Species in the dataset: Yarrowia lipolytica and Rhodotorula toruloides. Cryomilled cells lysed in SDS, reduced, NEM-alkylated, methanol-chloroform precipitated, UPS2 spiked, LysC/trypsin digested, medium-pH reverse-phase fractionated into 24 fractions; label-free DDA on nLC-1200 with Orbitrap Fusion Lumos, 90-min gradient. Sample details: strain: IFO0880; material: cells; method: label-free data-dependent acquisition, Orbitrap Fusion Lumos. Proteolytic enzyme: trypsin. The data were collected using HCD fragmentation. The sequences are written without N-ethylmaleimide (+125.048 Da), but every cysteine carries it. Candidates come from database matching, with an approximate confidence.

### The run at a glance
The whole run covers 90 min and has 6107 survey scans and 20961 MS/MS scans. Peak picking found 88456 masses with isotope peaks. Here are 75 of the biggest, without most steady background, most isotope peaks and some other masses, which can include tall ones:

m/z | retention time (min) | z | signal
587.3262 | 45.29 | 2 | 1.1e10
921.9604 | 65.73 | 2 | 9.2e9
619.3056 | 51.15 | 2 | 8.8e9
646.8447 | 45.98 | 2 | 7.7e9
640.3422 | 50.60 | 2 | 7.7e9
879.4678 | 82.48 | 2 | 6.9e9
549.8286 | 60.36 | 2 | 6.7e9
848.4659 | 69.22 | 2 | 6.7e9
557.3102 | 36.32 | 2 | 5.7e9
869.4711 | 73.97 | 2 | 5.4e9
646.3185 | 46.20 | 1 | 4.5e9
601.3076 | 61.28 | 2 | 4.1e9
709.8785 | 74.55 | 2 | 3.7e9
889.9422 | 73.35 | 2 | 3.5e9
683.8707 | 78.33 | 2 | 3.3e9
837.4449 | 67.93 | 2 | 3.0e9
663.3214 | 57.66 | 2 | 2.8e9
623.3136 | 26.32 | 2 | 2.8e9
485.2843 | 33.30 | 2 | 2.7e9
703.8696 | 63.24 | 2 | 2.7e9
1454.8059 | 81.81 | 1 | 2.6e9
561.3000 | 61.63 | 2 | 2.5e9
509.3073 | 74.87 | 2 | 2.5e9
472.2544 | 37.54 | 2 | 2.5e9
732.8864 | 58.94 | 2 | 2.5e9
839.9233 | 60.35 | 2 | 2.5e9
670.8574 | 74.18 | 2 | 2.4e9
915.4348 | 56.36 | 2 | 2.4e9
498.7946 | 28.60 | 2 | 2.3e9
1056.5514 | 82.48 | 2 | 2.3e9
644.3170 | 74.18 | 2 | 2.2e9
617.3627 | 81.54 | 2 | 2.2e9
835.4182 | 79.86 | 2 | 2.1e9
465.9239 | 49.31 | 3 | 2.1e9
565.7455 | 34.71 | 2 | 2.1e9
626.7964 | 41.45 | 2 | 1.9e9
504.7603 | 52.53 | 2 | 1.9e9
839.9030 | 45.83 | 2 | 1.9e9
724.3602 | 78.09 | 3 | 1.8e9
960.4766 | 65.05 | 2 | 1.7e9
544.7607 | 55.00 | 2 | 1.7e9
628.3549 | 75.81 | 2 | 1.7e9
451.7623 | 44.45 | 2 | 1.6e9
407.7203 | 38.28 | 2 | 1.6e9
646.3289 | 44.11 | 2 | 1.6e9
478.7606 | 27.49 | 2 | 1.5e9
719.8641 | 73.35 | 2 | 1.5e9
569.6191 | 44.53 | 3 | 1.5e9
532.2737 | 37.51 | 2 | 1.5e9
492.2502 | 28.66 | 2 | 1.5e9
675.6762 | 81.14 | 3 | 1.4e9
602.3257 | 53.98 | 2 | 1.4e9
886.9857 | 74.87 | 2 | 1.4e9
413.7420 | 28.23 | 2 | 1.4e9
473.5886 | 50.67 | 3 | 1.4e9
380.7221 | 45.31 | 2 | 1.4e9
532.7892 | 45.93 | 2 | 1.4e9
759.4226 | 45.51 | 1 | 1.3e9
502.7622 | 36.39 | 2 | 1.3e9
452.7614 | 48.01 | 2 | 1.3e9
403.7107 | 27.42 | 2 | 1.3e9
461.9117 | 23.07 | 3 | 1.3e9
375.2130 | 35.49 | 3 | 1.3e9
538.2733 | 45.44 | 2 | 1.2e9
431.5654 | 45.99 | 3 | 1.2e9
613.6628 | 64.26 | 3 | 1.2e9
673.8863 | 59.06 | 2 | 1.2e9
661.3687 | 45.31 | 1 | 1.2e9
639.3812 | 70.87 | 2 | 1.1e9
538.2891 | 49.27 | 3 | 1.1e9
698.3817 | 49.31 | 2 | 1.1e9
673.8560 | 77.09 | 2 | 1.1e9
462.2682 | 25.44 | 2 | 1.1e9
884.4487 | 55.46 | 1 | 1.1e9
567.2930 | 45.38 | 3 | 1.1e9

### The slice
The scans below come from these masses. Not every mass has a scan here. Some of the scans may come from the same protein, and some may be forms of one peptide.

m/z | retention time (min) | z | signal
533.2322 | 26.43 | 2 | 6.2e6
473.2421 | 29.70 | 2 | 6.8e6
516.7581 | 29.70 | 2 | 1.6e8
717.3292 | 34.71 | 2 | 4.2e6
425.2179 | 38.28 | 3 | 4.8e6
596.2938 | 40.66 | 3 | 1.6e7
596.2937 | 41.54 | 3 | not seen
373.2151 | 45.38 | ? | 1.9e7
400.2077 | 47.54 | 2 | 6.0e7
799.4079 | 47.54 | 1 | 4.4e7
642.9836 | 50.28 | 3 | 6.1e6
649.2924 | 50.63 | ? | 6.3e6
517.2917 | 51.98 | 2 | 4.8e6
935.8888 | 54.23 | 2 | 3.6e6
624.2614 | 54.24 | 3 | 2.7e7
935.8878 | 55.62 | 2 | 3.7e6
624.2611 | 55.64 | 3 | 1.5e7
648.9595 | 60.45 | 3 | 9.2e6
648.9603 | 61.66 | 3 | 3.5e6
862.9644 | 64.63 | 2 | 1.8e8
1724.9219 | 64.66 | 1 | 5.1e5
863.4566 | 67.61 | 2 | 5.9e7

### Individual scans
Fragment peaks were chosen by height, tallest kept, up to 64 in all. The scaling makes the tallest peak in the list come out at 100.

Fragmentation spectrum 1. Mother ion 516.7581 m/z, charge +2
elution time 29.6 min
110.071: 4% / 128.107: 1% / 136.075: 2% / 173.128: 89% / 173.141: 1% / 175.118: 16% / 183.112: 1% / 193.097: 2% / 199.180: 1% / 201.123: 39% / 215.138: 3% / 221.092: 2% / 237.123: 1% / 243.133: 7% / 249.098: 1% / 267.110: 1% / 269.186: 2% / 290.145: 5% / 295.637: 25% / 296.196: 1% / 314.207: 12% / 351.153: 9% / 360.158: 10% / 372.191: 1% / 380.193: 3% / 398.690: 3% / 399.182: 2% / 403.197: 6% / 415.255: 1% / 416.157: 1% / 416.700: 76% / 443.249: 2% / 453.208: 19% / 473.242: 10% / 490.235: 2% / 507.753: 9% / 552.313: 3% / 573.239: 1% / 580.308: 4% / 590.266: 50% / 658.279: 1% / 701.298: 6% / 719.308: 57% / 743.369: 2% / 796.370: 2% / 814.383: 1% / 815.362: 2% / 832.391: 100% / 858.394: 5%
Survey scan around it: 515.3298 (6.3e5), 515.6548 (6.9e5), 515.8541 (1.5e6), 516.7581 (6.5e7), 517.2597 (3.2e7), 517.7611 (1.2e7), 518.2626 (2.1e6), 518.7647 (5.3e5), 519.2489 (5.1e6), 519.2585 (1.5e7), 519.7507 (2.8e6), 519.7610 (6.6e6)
Best hit: SILEHYDR
Estimated confidence: 99%
From: BY PROTMAP: gi|342321228|gb|EGU13163.1| Nucleoporin-interacting protein NIC96 [Rhodotorula glutinis ATCC 204091] (FGENESH: predicted gene_7.4, A0A0K3CFL4)
Explained peaks: 832.391: y6 | 173.128: a2 | 416.700: y6^2 | 719.308: y5 | 590.266: y4 | 201.123: b2 | 295.637: y4^2 | 453.208: y3 | 175.118: y1 | 314.207: b3 | 473.242: y7^2 | 360.158: y5^2 | 351.153: y5-18^2 | 507.753: parent-18^2 | 243.133: internal LE | 701.298: y5-18 | 858.394: b7 | 290.145: y2 | 110.071: imm H | 580.308: b5 | 552.313: a5 | 215.138: internal LE-28 | 380.193: internal LEH | 136.075: imm Y | 815.362: y6-17 | 443.249: b4 | 743.369: b6 | 573.239: y4-17 | 267.110: internal EH | 415.255: a4 | 416.157: internal HYD | 814.383: y6-18 | 296.196: b3-18 | 183.112: b2-18 | 249.098: internal EH-18 | 372.191: b6^2

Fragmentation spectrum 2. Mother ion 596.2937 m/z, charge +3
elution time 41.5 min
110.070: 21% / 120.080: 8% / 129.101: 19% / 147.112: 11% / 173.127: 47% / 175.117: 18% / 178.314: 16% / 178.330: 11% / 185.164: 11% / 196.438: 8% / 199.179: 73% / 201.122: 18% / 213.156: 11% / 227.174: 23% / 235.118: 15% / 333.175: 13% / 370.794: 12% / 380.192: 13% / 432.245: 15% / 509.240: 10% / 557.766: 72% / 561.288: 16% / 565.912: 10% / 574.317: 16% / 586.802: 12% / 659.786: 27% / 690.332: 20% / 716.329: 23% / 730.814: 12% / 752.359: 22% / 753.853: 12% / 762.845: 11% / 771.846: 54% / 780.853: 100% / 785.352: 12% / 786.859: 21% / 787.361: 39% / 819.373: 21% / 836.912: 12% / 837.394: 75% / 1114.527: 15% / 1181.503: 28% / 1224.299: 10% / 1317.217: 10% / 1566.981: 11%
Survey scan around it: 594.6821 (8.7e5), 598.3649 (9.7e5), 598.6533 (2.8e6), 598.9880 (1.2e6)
Best hit: LLELHSSSTEEEVGQ[+0.9840]K
Estimated confidence: 95%
From: Small ribosomal subunit protein eS1 (RPS1, A0A2T0A0D2)
Explained peaks: 780.853: y14^2 | 837.394: y15^2 | 199.179: a2 | 771.846: y14-18^2 | 1181.503: y11 | 659.786: y12^2 | 227.174: b2 | 716.329: y13^2 | 819.373: y7 | 110.070: imm H | 690.332: y6 | 129.101: y1-18 | 561.288: y5 | 432.245: y4 | 333.175: y3 | 380.192: internal ELH | 147.112: y1

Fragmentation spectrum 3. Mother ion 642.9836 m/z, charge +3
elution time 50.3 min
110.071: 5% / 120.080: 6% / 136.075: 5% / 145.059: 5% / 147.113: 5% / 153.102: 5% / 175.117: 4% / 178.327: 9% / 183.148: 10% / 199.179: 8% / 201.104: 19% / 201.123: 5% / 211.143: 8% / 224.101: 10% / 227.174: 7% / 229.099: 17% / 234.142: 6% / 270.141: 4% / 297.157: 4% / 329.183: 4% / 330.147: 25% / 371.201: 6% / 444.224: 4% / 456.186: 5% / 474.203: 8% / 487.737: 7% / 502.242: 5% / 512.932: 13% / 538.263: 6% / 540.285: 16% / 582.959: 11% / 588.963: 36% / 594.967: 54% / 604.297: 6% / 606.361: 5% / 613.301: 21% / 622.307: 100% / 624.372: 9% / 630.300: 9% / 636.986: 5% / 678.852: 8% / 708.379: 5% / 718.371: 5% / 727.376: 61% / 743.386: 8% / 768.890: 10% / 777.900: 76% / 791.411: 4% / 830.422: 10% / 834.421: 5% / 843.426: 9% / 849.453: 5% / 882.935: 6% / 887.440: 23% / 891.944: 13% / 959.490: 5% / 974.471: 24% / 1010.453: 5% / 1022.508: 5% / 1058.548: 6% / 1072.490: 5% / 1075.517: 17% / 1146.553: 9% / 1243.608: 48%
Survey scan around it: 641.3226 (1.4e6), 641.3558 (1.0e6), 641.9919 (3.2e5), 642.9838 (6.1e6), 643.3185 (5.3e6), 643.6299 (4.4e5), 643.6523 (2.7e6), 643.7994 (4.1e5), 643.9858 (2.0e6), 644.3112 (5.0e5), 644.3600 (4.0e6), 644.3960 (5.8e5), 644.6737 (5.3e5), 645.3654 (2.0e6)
Best hit: GSPMTPLPATSGSLQMHSK
Estimated confidence: 99%
From: BY PROTMAP: gi|342321228|gb|EGU13163.1| Nucleoporin-interacting protein NIC96 [Rhodotorula glutinis ATCC 204091] (FGENESH: predicted gene_7.4, A0A0K3CFL4)
Explained peaks: 622.307: y12^2 | 777.900: y15^2 | 727.376: y14^2 | 594.967: y17^3 | 1243.608: y12 | 330.147: internal PMT | 974.471: y9 | 887.440: y8 | 613.301: y12-18^2 | 201.104: internal PM-28 | 229.099: internal PM | 1075.517: y10 | 540.285: internal PMTPL | 891.944: y17^2 | 830.422: y7 | 183.148: internal PL-28 | 224.101: b3-18 | 768.890: y15-18^2 | 630.300: y5 | 843.426: y16^2 | 1146.553: y11 | 678.852: y13^2 | 211.143: internal PL | 474.203: b5 | 743.386: y6 | 487.737: y9^2 | 371.201: y3 | 882.935: y17-18^2 | 234.142: y2 | 538.263: y10^2 | 502.242: y4 | 147.113: y1 | 718.371: y14-18^2 | 1022.508: b11-18 | 201.123: internal SL | 834.421: b9-18 | 110.071: imm H | 456.186: b5-18 | 636.986: parent-18^3 | 145.059: b2 | 329.183: internal SLQ | 444.224: y8^2

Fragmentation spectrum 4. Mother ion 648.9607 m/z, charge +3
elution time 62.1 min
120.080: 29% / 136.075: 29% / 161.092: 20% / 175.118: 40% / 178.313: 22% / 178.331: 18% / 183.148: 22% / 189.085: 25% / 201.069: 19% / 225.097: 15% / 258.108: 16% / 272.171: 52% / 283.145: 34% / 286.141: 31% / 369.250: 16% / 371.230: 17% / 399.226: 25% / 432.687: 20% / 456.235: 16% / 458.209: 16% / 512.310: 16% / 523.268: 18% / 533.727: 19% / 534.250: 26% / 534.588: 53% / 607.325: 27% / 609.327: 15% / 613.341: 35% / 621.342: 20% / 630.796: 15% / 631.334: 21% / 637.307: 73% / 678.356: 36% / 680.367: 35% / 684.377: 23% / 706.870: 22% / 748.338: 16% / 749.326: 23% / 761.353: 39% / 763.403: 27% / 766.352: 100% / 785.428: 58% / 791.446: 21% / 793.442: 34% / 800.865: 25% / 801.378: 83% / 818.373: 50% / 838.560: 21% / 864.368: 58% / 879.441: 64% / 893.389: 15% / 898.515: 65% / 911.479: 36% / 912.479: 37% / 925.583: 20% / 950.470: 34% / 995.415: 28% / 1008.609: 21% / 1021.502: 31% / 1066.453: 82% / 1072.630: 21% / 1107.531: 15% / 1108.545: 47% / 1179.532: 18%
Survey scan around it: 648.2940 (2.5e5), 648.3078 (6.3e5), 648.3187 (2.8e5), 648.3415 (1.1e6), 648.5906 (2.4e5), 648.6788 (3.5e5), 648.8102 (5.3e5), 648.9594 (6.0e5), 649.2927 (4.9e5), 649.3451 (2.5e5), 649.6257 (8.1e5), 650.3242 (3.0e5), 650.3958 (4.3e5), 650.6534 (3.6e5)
Best hit: AHEIQGCMALENSFNR
Estimated confidence: 90%
From: a variant or close relative of RHTO0S14e03554g1_1 (RHTO0S_14e03554g, A0A061BBU3)
Explained peaks: 766.352: y6 | 1066.453: b9 | 637.307: y5 | 879.441: y7 | 864.368: b7 | 175.118: y1 | 950.470: y8 | 120.080: imm F | 995.415: b8 | 749.326: y6-17 | 432.687: b7^2 | 533.727: b9^2 | 523.268: y4 | 1179.532: b10 | 748.338: y6-18

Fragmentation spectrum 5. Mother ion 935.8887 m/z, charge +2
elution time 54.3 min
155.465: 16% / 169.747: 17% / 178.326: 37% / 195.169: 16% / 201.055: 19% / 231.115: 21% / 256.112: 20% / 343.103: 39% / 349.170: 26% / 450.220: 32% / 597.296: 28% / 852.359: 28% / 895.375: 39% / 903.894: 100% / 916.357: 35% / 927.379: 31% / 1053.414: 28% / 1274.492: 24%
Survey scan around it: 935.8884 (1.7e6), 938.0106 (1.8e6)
Best hit: NCLTNFHGM[+15.9949]DFTSDK
Estimated confidence: 90%
From: Small ribosomal subunit protein eS1 (RPS1, A0A2T0A0D2)
Explained peaks: 343.103: b2 | 916.357: y8 | 450.220: y4 | 927.379: parent-17^2 | 1053.414: y9 | 597.296: y5 | 349.170: y3 | 1274.492: b10

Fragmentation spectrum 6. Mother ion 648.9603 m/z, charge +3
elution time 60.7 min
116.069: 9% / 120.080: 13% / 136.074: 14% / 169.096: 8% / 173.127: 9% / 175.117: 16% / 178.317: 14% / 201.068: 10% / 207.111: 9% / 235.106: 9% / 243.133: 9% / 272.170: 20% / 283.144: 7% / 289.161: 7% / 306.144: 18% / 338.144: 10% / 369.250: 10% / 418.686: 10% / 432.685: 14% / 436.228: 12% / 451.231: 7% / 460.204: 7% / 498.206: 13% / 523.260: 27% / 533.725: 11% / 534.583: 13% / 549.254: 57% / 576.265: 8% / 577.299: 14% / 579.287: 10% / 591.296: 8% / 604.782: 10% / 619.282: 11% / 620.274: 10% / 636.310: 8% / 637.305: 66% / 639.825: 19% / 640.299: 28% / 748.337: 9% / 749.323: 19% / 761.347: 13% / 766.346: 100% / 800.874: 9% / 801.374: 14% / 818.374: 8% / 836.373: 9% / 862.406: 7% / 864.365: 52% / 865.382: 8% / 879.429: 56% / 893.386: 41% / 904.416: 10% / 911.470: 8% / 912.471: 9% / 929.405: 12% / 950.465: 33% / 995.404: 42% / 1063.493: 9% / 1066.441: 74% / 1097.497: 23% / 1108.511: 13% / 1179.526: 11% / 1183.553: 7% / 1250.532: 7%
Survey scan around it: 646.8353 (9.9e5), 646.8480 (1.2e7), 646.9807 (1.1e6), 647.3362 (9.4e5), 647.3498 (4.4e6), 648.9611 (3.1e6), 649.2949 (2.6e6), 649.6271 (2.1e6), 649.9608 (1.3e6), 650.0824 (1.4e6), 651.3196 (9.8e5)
The same precursor as scan 4. Shared peaks include that scan's b9^2, b10, y1, y4, y5, y6, y7 and y8.
Best hit: AHEIQGCMALENSFNR
Estimated confidence: 99%
From: a variant or close relative of RHTO0S14e03554g1_1 (RHTO0S_14e03554g, A0A061BBU3)
Explained peaks: 766.346: y6 | 1066.441: b9 | 637.305: y5 | 879.429: y7 | 864.365: b7 | 995.404: b8 | 950.465: y8 | 523.260: y4 | 749.323: y6-17 | 175.117: y1 | 432.685: b7^2 | 120.080: imm F | 498.206: b8^2 | 436.228: y3 | 1179.526: b10 | 619.282: b6-17 | 533.725: b9^2 | 620.274: y5-17 | 579.287: b5 | 338.144: b3 | 748.337: y6-18 | 1063.493: y9-18 | 207.111: internal SF-28 | 836.373: a7 | 235.106: internal SF | 243.133: internal EI | 636.310: b6 | 451.231: b4 | 289.161: y2 | 862.406: y7-17

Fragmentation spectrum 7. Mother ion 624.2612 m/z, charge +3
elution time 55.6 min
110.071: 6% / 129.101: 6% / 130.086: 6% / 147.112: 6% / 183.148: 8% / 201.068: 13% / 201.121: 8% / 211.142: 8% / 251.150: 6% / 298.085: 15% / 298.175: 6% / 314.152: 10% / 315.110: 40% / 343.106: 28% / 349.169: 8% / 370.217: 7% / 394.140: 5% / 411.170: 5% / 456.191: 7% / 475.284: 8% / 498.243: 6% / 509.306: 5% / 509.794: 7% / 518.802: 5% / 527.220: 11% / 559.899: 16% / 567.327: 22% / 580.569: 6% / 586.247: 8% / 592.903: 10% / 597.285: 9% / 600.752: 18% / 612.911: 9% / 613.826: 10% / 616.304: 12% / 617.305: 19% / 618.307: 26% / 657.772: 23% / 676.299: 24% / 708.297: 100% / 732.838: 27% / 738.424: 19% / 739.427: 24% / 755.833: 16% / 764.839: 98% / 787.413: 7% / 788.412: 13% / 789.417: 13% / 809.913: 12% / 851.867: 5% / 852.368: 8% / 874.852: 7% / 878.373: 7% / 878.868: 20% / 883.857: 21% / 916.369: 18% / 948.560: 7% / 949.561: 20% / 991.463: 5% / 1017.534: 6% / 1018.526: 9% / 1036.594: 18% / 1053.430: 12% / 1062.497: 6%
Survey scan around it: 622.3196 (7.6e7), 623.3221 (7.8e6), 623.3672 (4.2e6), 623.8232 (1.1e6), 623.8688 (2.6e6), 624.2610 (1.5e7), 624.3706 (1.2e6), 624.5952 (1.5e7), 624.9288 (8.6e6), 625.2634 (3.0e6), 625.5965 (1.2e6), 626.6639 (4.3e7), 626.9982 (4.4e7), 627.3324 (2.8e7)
Same neutral mass as scan 5, in a different charge state. Shared peaks include scan 5's b2, y3, y5, y8 and y9.
Best hit: NCLTNFHGM[+15.9949]DFTSDK
Estimated confidence: 99%
From: Small ribosomal subunit protein eS1 (RPS1, A0A2T0A0D2)
Explained peaks: 708.297: y12^2 | 764.839: y13^2 | 315.110: a2 | 343.106: b2 | 732.838: y13-64^2 | 676.299: y12-64^2 | 657.772: y11^2 | 878.868: y14^2 | 916.369: y8 | 600.752: y10^2 | 755.833: y13-18^2 | 1053.430: y9 | 527.220: y9^2 | 597.285: y5 | 852.368: y8-64 | 349.169: y3 | 586.247: y14^3 | 456.191: b3 | 147.112: y1 | 129.101: y1-18 | 110.071: imm H | 130.086: y1-17

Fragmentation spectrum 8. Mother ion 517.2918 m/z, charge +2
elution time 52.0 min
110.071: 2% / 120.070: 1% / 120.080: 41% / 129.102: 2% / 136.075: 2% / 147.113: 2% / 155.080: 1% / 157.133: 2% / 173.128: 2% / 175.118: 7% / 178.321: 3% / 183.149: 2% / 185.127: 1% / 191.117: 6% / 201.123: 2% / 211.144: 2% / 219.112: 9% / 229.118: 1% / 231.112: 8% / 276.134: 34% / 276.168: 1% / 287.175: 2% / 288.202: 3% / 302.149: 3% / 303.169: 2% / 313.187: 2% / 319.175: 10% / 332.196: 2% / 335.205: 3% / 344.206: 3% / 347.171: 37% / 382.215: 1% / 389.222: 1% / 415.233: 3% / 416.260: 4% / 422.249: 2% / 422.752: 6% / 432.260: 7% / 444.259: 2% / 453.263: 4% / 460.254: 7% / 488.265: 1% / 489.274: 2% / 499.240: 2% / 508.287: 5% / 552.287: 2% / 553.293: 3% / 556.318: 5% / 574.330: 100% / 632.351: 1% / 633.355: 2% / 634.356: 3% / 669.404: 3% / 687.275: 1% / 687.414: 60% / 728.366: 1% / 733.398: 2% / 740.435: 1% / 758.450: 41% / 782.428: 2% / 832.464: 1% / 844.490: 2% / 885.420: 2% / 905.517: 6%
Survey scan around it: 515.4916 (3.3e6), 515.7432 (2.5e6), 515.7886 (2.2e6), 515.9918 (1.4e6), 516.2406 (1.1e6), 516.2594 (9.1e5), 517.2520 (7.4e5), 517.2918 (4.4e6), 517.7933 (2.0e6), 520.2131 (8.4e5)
Best hit: GAFAIGTQIR
Estimated confidence: 99%
From: RHTO0S14e03554g1_1 (RHTO0S_14e03554g, A0A061BBU3)
Explained peaks: 574.330: y5 | 687.414: y6 | 120.080: imm F | 758.450: y7 | 347.171: b4 | 276.134: b3 | 319.175: a4 | 219.112: internal AF | 175.118: y1 | 460.254: b5 | 432.260: a5 | 191.117: internal AF-28 | 905.517: y8 | 508.287: parent-18^2 | 556.318: y5-18 | 416.260: y3 | 453.263: y8^2 | 344.206: y6^2 | 669.404: y6-18 | 335.205: y6-18^2 | 288.202: y2 | 157.133: internal AI-28 | 444.259: y8-18^2 | 332.196: internal FAI | 185.127: internal AI | 740.435: y7-18 | 728.366: b8-18

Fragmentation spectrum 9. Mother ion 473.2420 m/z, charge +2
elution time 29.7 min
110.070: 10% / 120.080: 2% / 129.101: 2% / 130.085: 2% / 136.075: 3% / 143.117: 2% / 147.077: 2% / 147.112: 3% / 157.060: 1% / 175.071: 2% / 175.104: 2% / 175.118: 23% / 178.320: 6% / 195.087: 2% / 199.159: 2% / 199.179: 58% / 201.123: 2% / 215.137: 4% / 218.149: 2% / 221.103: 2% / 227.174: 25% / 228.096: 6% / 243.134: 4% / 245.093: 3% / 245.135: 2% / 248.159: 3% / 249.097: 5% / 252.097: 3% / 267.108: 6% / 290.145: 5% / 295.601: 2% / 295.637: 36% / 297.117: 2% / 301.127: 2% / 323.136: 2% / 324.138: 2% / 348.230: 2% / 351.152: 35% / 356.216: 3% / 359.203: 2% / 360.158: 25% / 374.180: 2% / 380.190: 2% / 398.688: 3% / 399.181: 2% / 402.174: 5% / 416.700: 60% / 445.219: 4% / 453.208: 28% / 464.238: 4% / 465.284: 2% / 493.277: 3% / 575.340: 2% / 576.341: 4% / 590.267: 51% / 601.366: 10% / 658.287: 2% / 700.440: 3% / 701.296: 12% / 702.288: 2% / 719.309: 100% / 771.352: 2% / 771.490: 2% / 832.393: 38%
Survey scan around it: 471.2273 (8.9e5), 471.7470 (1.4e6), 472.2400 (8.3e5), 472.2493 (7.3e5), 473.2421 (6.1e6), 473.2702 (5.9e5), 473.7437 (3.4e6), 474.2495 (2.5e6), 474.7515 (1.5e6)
Compared with scan 1, this peptide measures about 87.03 Da lighter. The two peak together, so the shorter may have broken off the longer in the ion source. Shared peaks include that scan's y2, y3, y4, y4^2, y5, y5^2, y6 and y6^2. Shifted by that mass: scan 1's b3 to 227.174 (b2 here), b4 to 356.216 (b3 here), b5 to 493.277 (b4 here).
Best hit: ILEHYDR
Estimated confidence: 99%
From: BY PROTMAP: gi|342321228|gb|EGU13163.1| Nucleoporin-interacting protein NIC96 [Rhodotorula glutinis ATCC 204091] (FGENESH: predicted gene_7.4, A0A0K3CFL4)
Explained peaks: 719.309: y5 | 416.700: y6^2 | 199.179: a2 | 590.267: y4 | 832.393: y6 | 295.637: y4^2 | 351.152: y5-18^2 | 453.208: y3 | 360.158: y5^2 | 227.174: b2 | 175.118: y1 | 701.296: y5-18 | 110.070: imm H | 267.108: internal EH | 290.145: y2 | 249.097: internal EH-18 | 243.134: internal LE | 215.137: internal LE-28 | 464.238: parent-18^2 | 356.216: b3 | 493.277: b4 | 136.075: imm Y | 465.284: a4 | 380.190: internal LEH | 301.127: internal HY | 702.288: y5-17

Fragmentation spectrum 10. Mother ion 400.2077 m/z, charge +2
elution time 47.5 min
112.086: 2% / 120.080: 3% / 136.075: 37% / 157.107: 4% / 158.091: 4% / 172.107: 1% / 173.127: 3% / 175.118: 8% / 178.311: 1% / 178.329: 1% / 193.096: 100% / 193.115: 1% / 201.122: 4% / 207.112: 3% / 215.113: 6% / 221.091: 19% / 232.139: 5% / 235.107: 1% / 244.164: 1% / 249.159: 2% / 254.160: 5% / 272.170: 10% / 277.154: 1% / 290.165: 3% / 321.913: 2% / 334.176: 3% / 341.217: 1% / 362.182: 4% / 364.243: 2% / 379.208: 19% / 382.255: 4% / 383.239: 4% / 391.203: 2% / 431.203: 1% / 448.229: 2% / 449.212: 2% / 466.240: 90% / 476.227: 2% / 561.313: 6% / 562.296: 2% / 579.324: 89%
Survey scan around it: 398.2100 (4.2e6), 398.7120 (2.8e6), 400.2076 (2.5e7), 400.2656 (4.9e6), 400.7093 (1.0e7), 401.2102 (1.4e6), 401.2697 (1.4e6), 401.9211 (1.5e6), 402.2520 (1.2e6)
Best hit: GYLSFGR
Estimated confidence: 99%
From: RHTO0S06e04412g1_1 (RHTO0S_06e04412g, A0A061AVN5)
Explained peaks: 193.096: a2 | 466.240: y4 | 579.324: y5 | 136.075: imm Y | 221.091: b2 | 379.208: y3 | 175.118: y1 | 561.313: y5-18 | 215.113: y2-17 | 232.139: y2 | 157.107: y1-18 | 158.091: y1-17 | 201.122: internal LS | 362.182: y3-17 | 207.112: internal SF-28 | 290.165: y5^2 | 120.080: imm F | 173.127: internal LS-28 | 334.176: b3 | 449.212: y4-17 | 391.203: parent-18^2 | 562.296: y5-17 | 448.229: y4-18 | 249.159: internal YL-28 | 112.086: imm R-17 | 277.154: internal YL | 235.107: internal SF

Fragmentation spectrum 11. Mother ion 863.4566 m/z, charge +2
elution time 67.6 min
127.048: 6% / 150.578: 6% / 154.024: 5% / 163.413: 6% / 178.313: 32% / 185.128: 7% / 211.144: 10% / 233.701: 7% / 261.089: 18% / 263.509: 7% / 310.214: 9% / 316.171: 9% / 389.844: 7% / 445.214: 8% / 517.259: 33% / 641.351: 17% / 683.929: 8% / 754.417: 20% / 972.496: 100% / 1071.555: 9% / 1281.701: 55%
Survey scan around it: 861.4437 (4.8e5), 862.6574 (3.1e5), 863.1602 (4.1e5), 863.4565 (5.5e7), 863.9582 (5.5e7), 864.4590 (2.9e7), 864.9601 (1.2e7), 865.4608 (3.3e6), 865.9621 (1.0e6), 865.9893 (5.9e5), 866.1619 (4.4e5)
Best hit: ALMEPIVPGTTVPN[+0.9840]GTK
Estimated confidence: 80%
From: RHTO0S14e03554g1_1 (RHTO0S_14e03554g, A0A061BBU3), if the peptide is right
Explained peaks: 972.496: y10 | 1281.701: y13 | 517.259: y5 | 754.417: b7 | 261.089: internal ME | 641.351: y13^2 | 211.144: internal PI | 1071.555: y11 | 316.171: b3 | 310.214: internal PIV | 445.214: b4 | 185.128: b2

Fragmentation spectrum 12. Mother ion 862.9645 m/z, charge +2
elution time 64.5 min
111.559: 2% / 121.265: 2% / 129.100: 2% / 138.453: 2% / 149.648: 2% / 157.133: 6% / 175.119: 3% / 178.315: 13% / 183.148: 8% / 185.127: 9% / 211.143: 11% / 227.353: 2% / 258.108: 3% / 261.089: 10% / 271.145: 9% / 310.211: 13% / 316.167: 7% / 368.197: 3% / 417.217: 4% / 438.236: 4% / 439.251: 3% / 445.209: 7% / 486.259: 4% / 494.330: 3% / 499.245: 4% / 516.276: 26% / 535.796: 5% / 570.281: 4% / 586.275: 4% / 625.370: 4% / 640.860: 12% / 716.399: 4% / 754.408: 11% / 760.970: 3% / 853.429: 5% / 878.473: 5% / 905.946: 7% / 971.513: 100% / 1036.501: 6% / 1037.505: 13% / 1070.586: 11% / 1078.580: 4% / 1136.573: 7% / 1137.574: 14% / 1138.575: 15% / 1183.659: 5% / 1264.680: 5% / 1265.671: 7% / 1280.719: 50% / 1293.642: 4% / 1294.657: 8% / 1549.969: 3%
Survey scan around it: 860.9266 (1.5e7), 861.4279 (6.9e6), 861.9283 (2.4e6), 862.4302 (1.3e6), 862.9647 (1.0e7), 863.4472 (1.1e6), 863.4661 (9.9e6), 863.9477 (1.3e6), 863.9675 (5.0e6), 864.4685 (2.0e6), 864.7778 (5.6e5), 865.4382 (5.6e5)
Best hit: ALMEPIVPGTTVPNGTK
Estimated confidence: 99%
From: RHTO0S14e03554g1_1 (RHTO0S_14e03554g, A0A061BBU3)
Explained peaks: 971.513: y10 | 1280.719: y13 | 516.276: y5 | 310.211: internal PIV | 640.860: y13^2 | 754.408: b7 | 211.143: internal PI | 1070.586: y11 | 261.089: internal ME | 185.127: b2 | 183.148: internal PI-28 | 316.167: b3 | 445.209: b4 | 157.133: a2 | 535.796: y11^2 | 1183.659: y12 | 499.245: y5-17 | 716.399: y7 | 486.259: y10^2 | 417.217: a4 | 439.251: internal EPIV | 129.100: y1-18

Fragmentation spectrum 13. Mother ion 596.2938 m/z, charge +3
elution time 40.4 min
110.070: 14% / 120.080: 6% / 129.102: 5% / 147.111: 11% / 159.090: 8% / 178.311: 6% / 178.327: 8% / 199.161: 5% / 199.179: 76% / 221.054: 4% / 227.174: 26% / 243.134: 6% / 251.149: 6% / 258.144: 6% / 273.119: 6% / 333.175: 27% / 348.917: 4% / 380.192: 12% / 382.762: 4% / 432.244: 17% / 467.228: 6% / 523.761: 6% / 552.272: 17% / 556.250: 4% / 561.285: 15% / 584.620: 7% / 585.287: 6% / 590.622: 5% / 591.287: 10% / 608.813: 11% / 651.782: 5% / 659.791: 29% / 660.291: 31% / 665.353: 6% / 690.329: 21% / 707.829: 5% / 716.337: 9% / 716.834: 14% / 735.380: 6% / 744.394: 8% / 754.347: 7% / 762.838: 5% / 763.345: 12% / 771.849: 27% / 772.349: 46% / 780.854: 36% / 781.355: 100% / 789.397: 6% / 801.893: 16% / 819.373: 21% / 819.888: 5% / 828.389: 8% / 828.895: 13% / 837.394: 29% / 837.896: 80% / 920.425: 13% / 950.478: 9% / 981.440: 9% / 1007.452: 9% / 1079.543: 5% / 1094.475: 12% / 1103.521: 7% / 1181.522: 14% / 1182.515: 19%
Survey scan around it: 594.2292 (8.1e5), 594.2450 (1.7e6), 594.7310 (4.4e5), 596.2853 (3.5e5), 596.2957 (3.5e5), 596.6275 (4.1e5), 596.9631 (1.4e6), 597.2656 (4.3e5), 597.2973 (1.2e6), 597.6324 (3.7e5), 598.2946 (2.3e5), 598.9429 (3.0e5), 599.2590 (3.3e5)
The same precursor as scan 2. The peaks in common include scan 2's y5, y6, y7, y11, y12^2, y13^2, y14^2 and y15^2.
Best hit: LLELHSSSTEEEVGQ[+0.9840]K
Estimated confidence: 98%
From: Small ribosomal subunit protein eS1 (RPS1, A0A2T0A0D2)
Explained peaks: 199.179: a2 | 772.349: y14-17^2 | 780.854: y14^2 | 660.291: y12^2 iso1 | 659.791: y12^2 | 837.394: y15^2 | 771.849: y14-18^2 | 333.175: y3 | 227.174: b2 | 690.329: y6 | 819.373: y7 | 432.244: y4 | 561.285: y5 | 716.834: y13^2 iso1 | 1181.522: y11 | 110.070: imm H | 828.895: y15-18^2 iso1 | 920.425: y8 | 1094.475: y10 | 380.192: internal ELH | 147.111: y1 | 716.337: y13^2 | 1007.452: y9 | 828.389: y15-18^2 | 243.134: internal LE | 251.149: internal LH | 258.144: y2-18 | 1079.543: b10-18 | 590.622: parent-17^3 | 129.102: y1-18

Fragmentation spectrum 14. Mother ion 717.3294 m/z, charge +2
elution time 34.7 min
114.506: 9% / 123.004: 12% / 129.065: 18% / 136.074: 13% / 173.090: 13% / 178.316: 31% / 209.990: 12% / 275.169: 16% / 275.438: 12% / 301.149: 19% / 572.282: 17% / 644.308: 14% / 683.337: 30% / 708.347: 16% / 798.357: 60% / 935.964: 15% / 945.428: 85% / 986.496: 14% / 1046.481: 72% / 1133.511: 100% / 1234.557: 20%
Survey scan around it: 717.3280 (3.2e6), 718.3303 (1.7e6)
Best hit: GAATSTFDSSAYGAK
Estimated confidence: 99%
From: Etoposide-induced protein 2.4 (EI24)-domain containing protein (FGENESH: predicted gene_7.241, A0A0K3CHN2)
Explained peaks: 1133.511: y11 | 945.428: y9 | 1046.481: y10 | 798.357: y8 | 683.337: y7 | 1234.557: y12 | 301.149: b4 | 129.065: b2 | 275.169: y3 | 644.308: y13-18^2 | 173.090: internal AT | 136.074: imm Y

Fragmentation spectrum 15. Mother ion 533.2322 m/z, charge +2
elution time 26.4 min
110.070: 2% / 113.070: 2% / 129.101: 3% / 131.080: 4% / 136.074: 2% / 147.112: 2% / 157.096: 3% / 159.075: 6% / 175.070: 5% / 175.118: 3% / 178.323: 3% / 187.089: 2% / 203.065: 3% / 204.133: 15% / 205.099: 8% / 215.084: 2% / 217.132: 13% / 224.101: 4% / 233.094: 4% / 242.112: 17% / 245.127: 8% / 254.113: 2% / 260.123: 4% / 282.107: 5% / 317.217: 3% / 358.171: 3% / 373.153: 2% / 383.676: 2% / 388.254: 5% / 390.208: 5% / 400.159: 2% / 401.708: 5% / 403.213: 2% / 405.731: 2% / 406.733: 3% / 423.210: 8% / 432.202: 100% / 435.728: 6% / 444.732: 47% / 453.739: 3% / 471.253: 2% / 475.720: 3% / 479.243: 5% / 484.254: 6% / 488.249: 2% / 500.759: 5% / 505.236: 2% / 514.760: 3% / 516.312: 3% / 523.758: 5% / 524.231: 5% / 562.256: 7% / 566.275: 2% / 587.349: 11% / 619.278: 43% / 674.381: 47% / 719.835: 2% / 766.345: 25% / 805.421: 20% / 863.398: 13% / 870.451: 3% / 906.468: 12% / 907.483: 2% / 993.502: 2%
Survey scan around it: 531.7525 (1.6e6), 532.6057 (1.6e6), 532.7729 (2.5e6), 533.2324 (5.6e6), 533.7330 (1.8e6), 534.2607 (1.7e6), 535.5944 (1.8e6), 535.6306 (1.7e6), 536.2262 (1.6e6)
Best hit: DSPFGGDQSR
Estimated confidence: 99%
From: BY PROTMAP: gi|342321228|gb|EGU13163.1| Nucleoporin-interacting protein NIC96 [Rhodotorula glutinis ATCC 204091] (FGENESH: predicted gene_7.4, A0A0K3CFL4)
Explained peaks: 432.202: y8^2 | 619.278: y6 | 766.345: y7 | 217.132: internal PF-28 | 863.398: y8 | 245.127: internal PF | 562.256: y5 | 175.070: a2 | 282.107: b3-18 | 390.208: y3 | 524.231: parent-18^2 | 203.065: b2 | 175.118: y1 | 475.720: y9^2 | 505.236: y4 | 383.676: y7^2

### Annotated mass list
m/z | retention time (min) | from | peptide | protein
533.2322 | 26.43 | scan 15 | DSPFGGDQSR | BY PROTMAP: gi|342321228|gb|EGU13163.1| Nucleoporin-interacting protein NIC96 [Rhodotorula glutinis ATCC 204091] (A0A0K3CFL4)
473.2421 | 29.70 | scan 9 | ILEHYDR | BY PROTMAP: gi|342321228|gb|EGU13163.1| Nucleoporin-interacting protein NIC96 [Rhodotorula glutinis ATCC 204091] (A0A0K3CFL4)
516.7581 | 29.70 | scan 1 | SILEHYDR | BY PROTMAP: gi|342321228|gb|EGU13163.1| Nucleoporin-interacting protein NIC96 [Rhodotorula glutinis ATCC 204091] (A0A0K3CFL4)
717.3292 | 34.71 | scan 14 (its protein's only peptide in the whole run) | GAATSTFDSSAYGAK | Etoposide-induced protein 2.4 (EI24)-domain containing protein (A0A0K3CHN2) (rests on one peptide)
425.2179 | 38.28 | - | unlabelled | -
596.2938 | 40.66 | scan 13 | LLELHSSSTEEEVGQ[+0.9840]K | RPS1
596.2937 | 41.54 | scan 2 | LLELHSSSTEEEVGQ[+0.9840]K | RPS1
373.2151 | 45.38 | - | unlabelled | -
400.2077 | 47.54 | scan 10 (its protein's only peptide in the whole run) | GYLSFGR | RHTO0S06e04412g1_1 (A0A061AVN5) (rests on one peptide)
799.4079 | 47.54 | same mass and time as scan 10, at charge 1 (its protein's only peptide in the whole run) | GYLSFGR | RHTO0S06e04412g1_1 (A0A061AVN5) (rests on one peptide)
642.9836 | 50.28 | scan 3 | GSPMTPLPATSGSLQMHSK | BY PROTMAP: gi|342321228|gb|EGU13163.1| Nucleoporin-interacting protein NIC96 [Rhodotorula glutinis ATCC 204091] (A0A0K3CFL4)
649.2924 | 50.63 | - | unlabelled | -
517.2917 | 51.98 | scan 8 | GAFAIGTQIR | RHTO0S14e03554g1_1 (A0A061BBU3)
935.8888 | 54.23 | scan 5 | NCLTNFHGM[+15.9949]DFTSDK | RPS1
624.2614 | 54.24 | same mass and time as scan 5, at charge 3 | NCLTNFHGM[+15.9949]DFTSDK | RPS1
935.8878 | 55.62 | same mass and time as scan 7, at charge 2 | NCLTNFHGM[+15.9949]DFTSDK | RPS1
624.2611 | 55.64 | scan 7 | NCLTNFHGM[+15.9949]DFTSDK | RPS1
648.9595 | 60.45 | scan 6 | AHEIQGCMALENSFNR | a variant or close relative of RHTO0S14e03554g1_1 (A0A061BBU3)
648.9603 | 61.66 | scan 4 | AHEIQGCMALENSFNR | a variant or close relative of RHTO0S14e03554g1_1 (A0A061BBU3)
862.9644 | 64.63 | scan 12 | ALMEPIVPGTTVPNGTK | RHTO0S14e03554g1_1 (A0A061BBU3)
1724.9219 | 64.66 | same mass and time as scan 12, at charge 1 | ALMEPIVPGTTVPNGTK | RHTO0S14e03554g1_1 (A0A061BBU3)
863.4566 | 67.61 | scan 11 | ALMEPIVPGTTVPN[+0.9840]GTK (uncertain) | RHTO0S14e03554g1_1 (A0A061BBU3), if the peptide is right

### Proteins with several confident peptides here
- Scans 1, 3, 9 and 15: 4 peptides of BY PROTMAP: gi|342321228|gb|EGU13163.1| Nucleoporin-interacting protein NIC96 [Rhodotorula glutinis ATCC 204091] (FGENESH: predicted gene_7.4, A0A0K3CFL4). These scans cover residues 1026-1044, 1602-1609 and 1703-1712 of its 1753 residues.
- Scans 2, 5, 7 and 13: 2 peptides of Small ribosomal subunit protein eS1 (RPS1, A0A2T0A0D2). These scans cover residues 95-109 and 228-243 of its 257 residues.
- Scans 4, 6, 8 and 12: 3 peptides of RHTO0S14e03554g1_1 (RHTO0S_14e03554g, A0A061BBU3) or of its close relatives. Scan 11 may belong here too.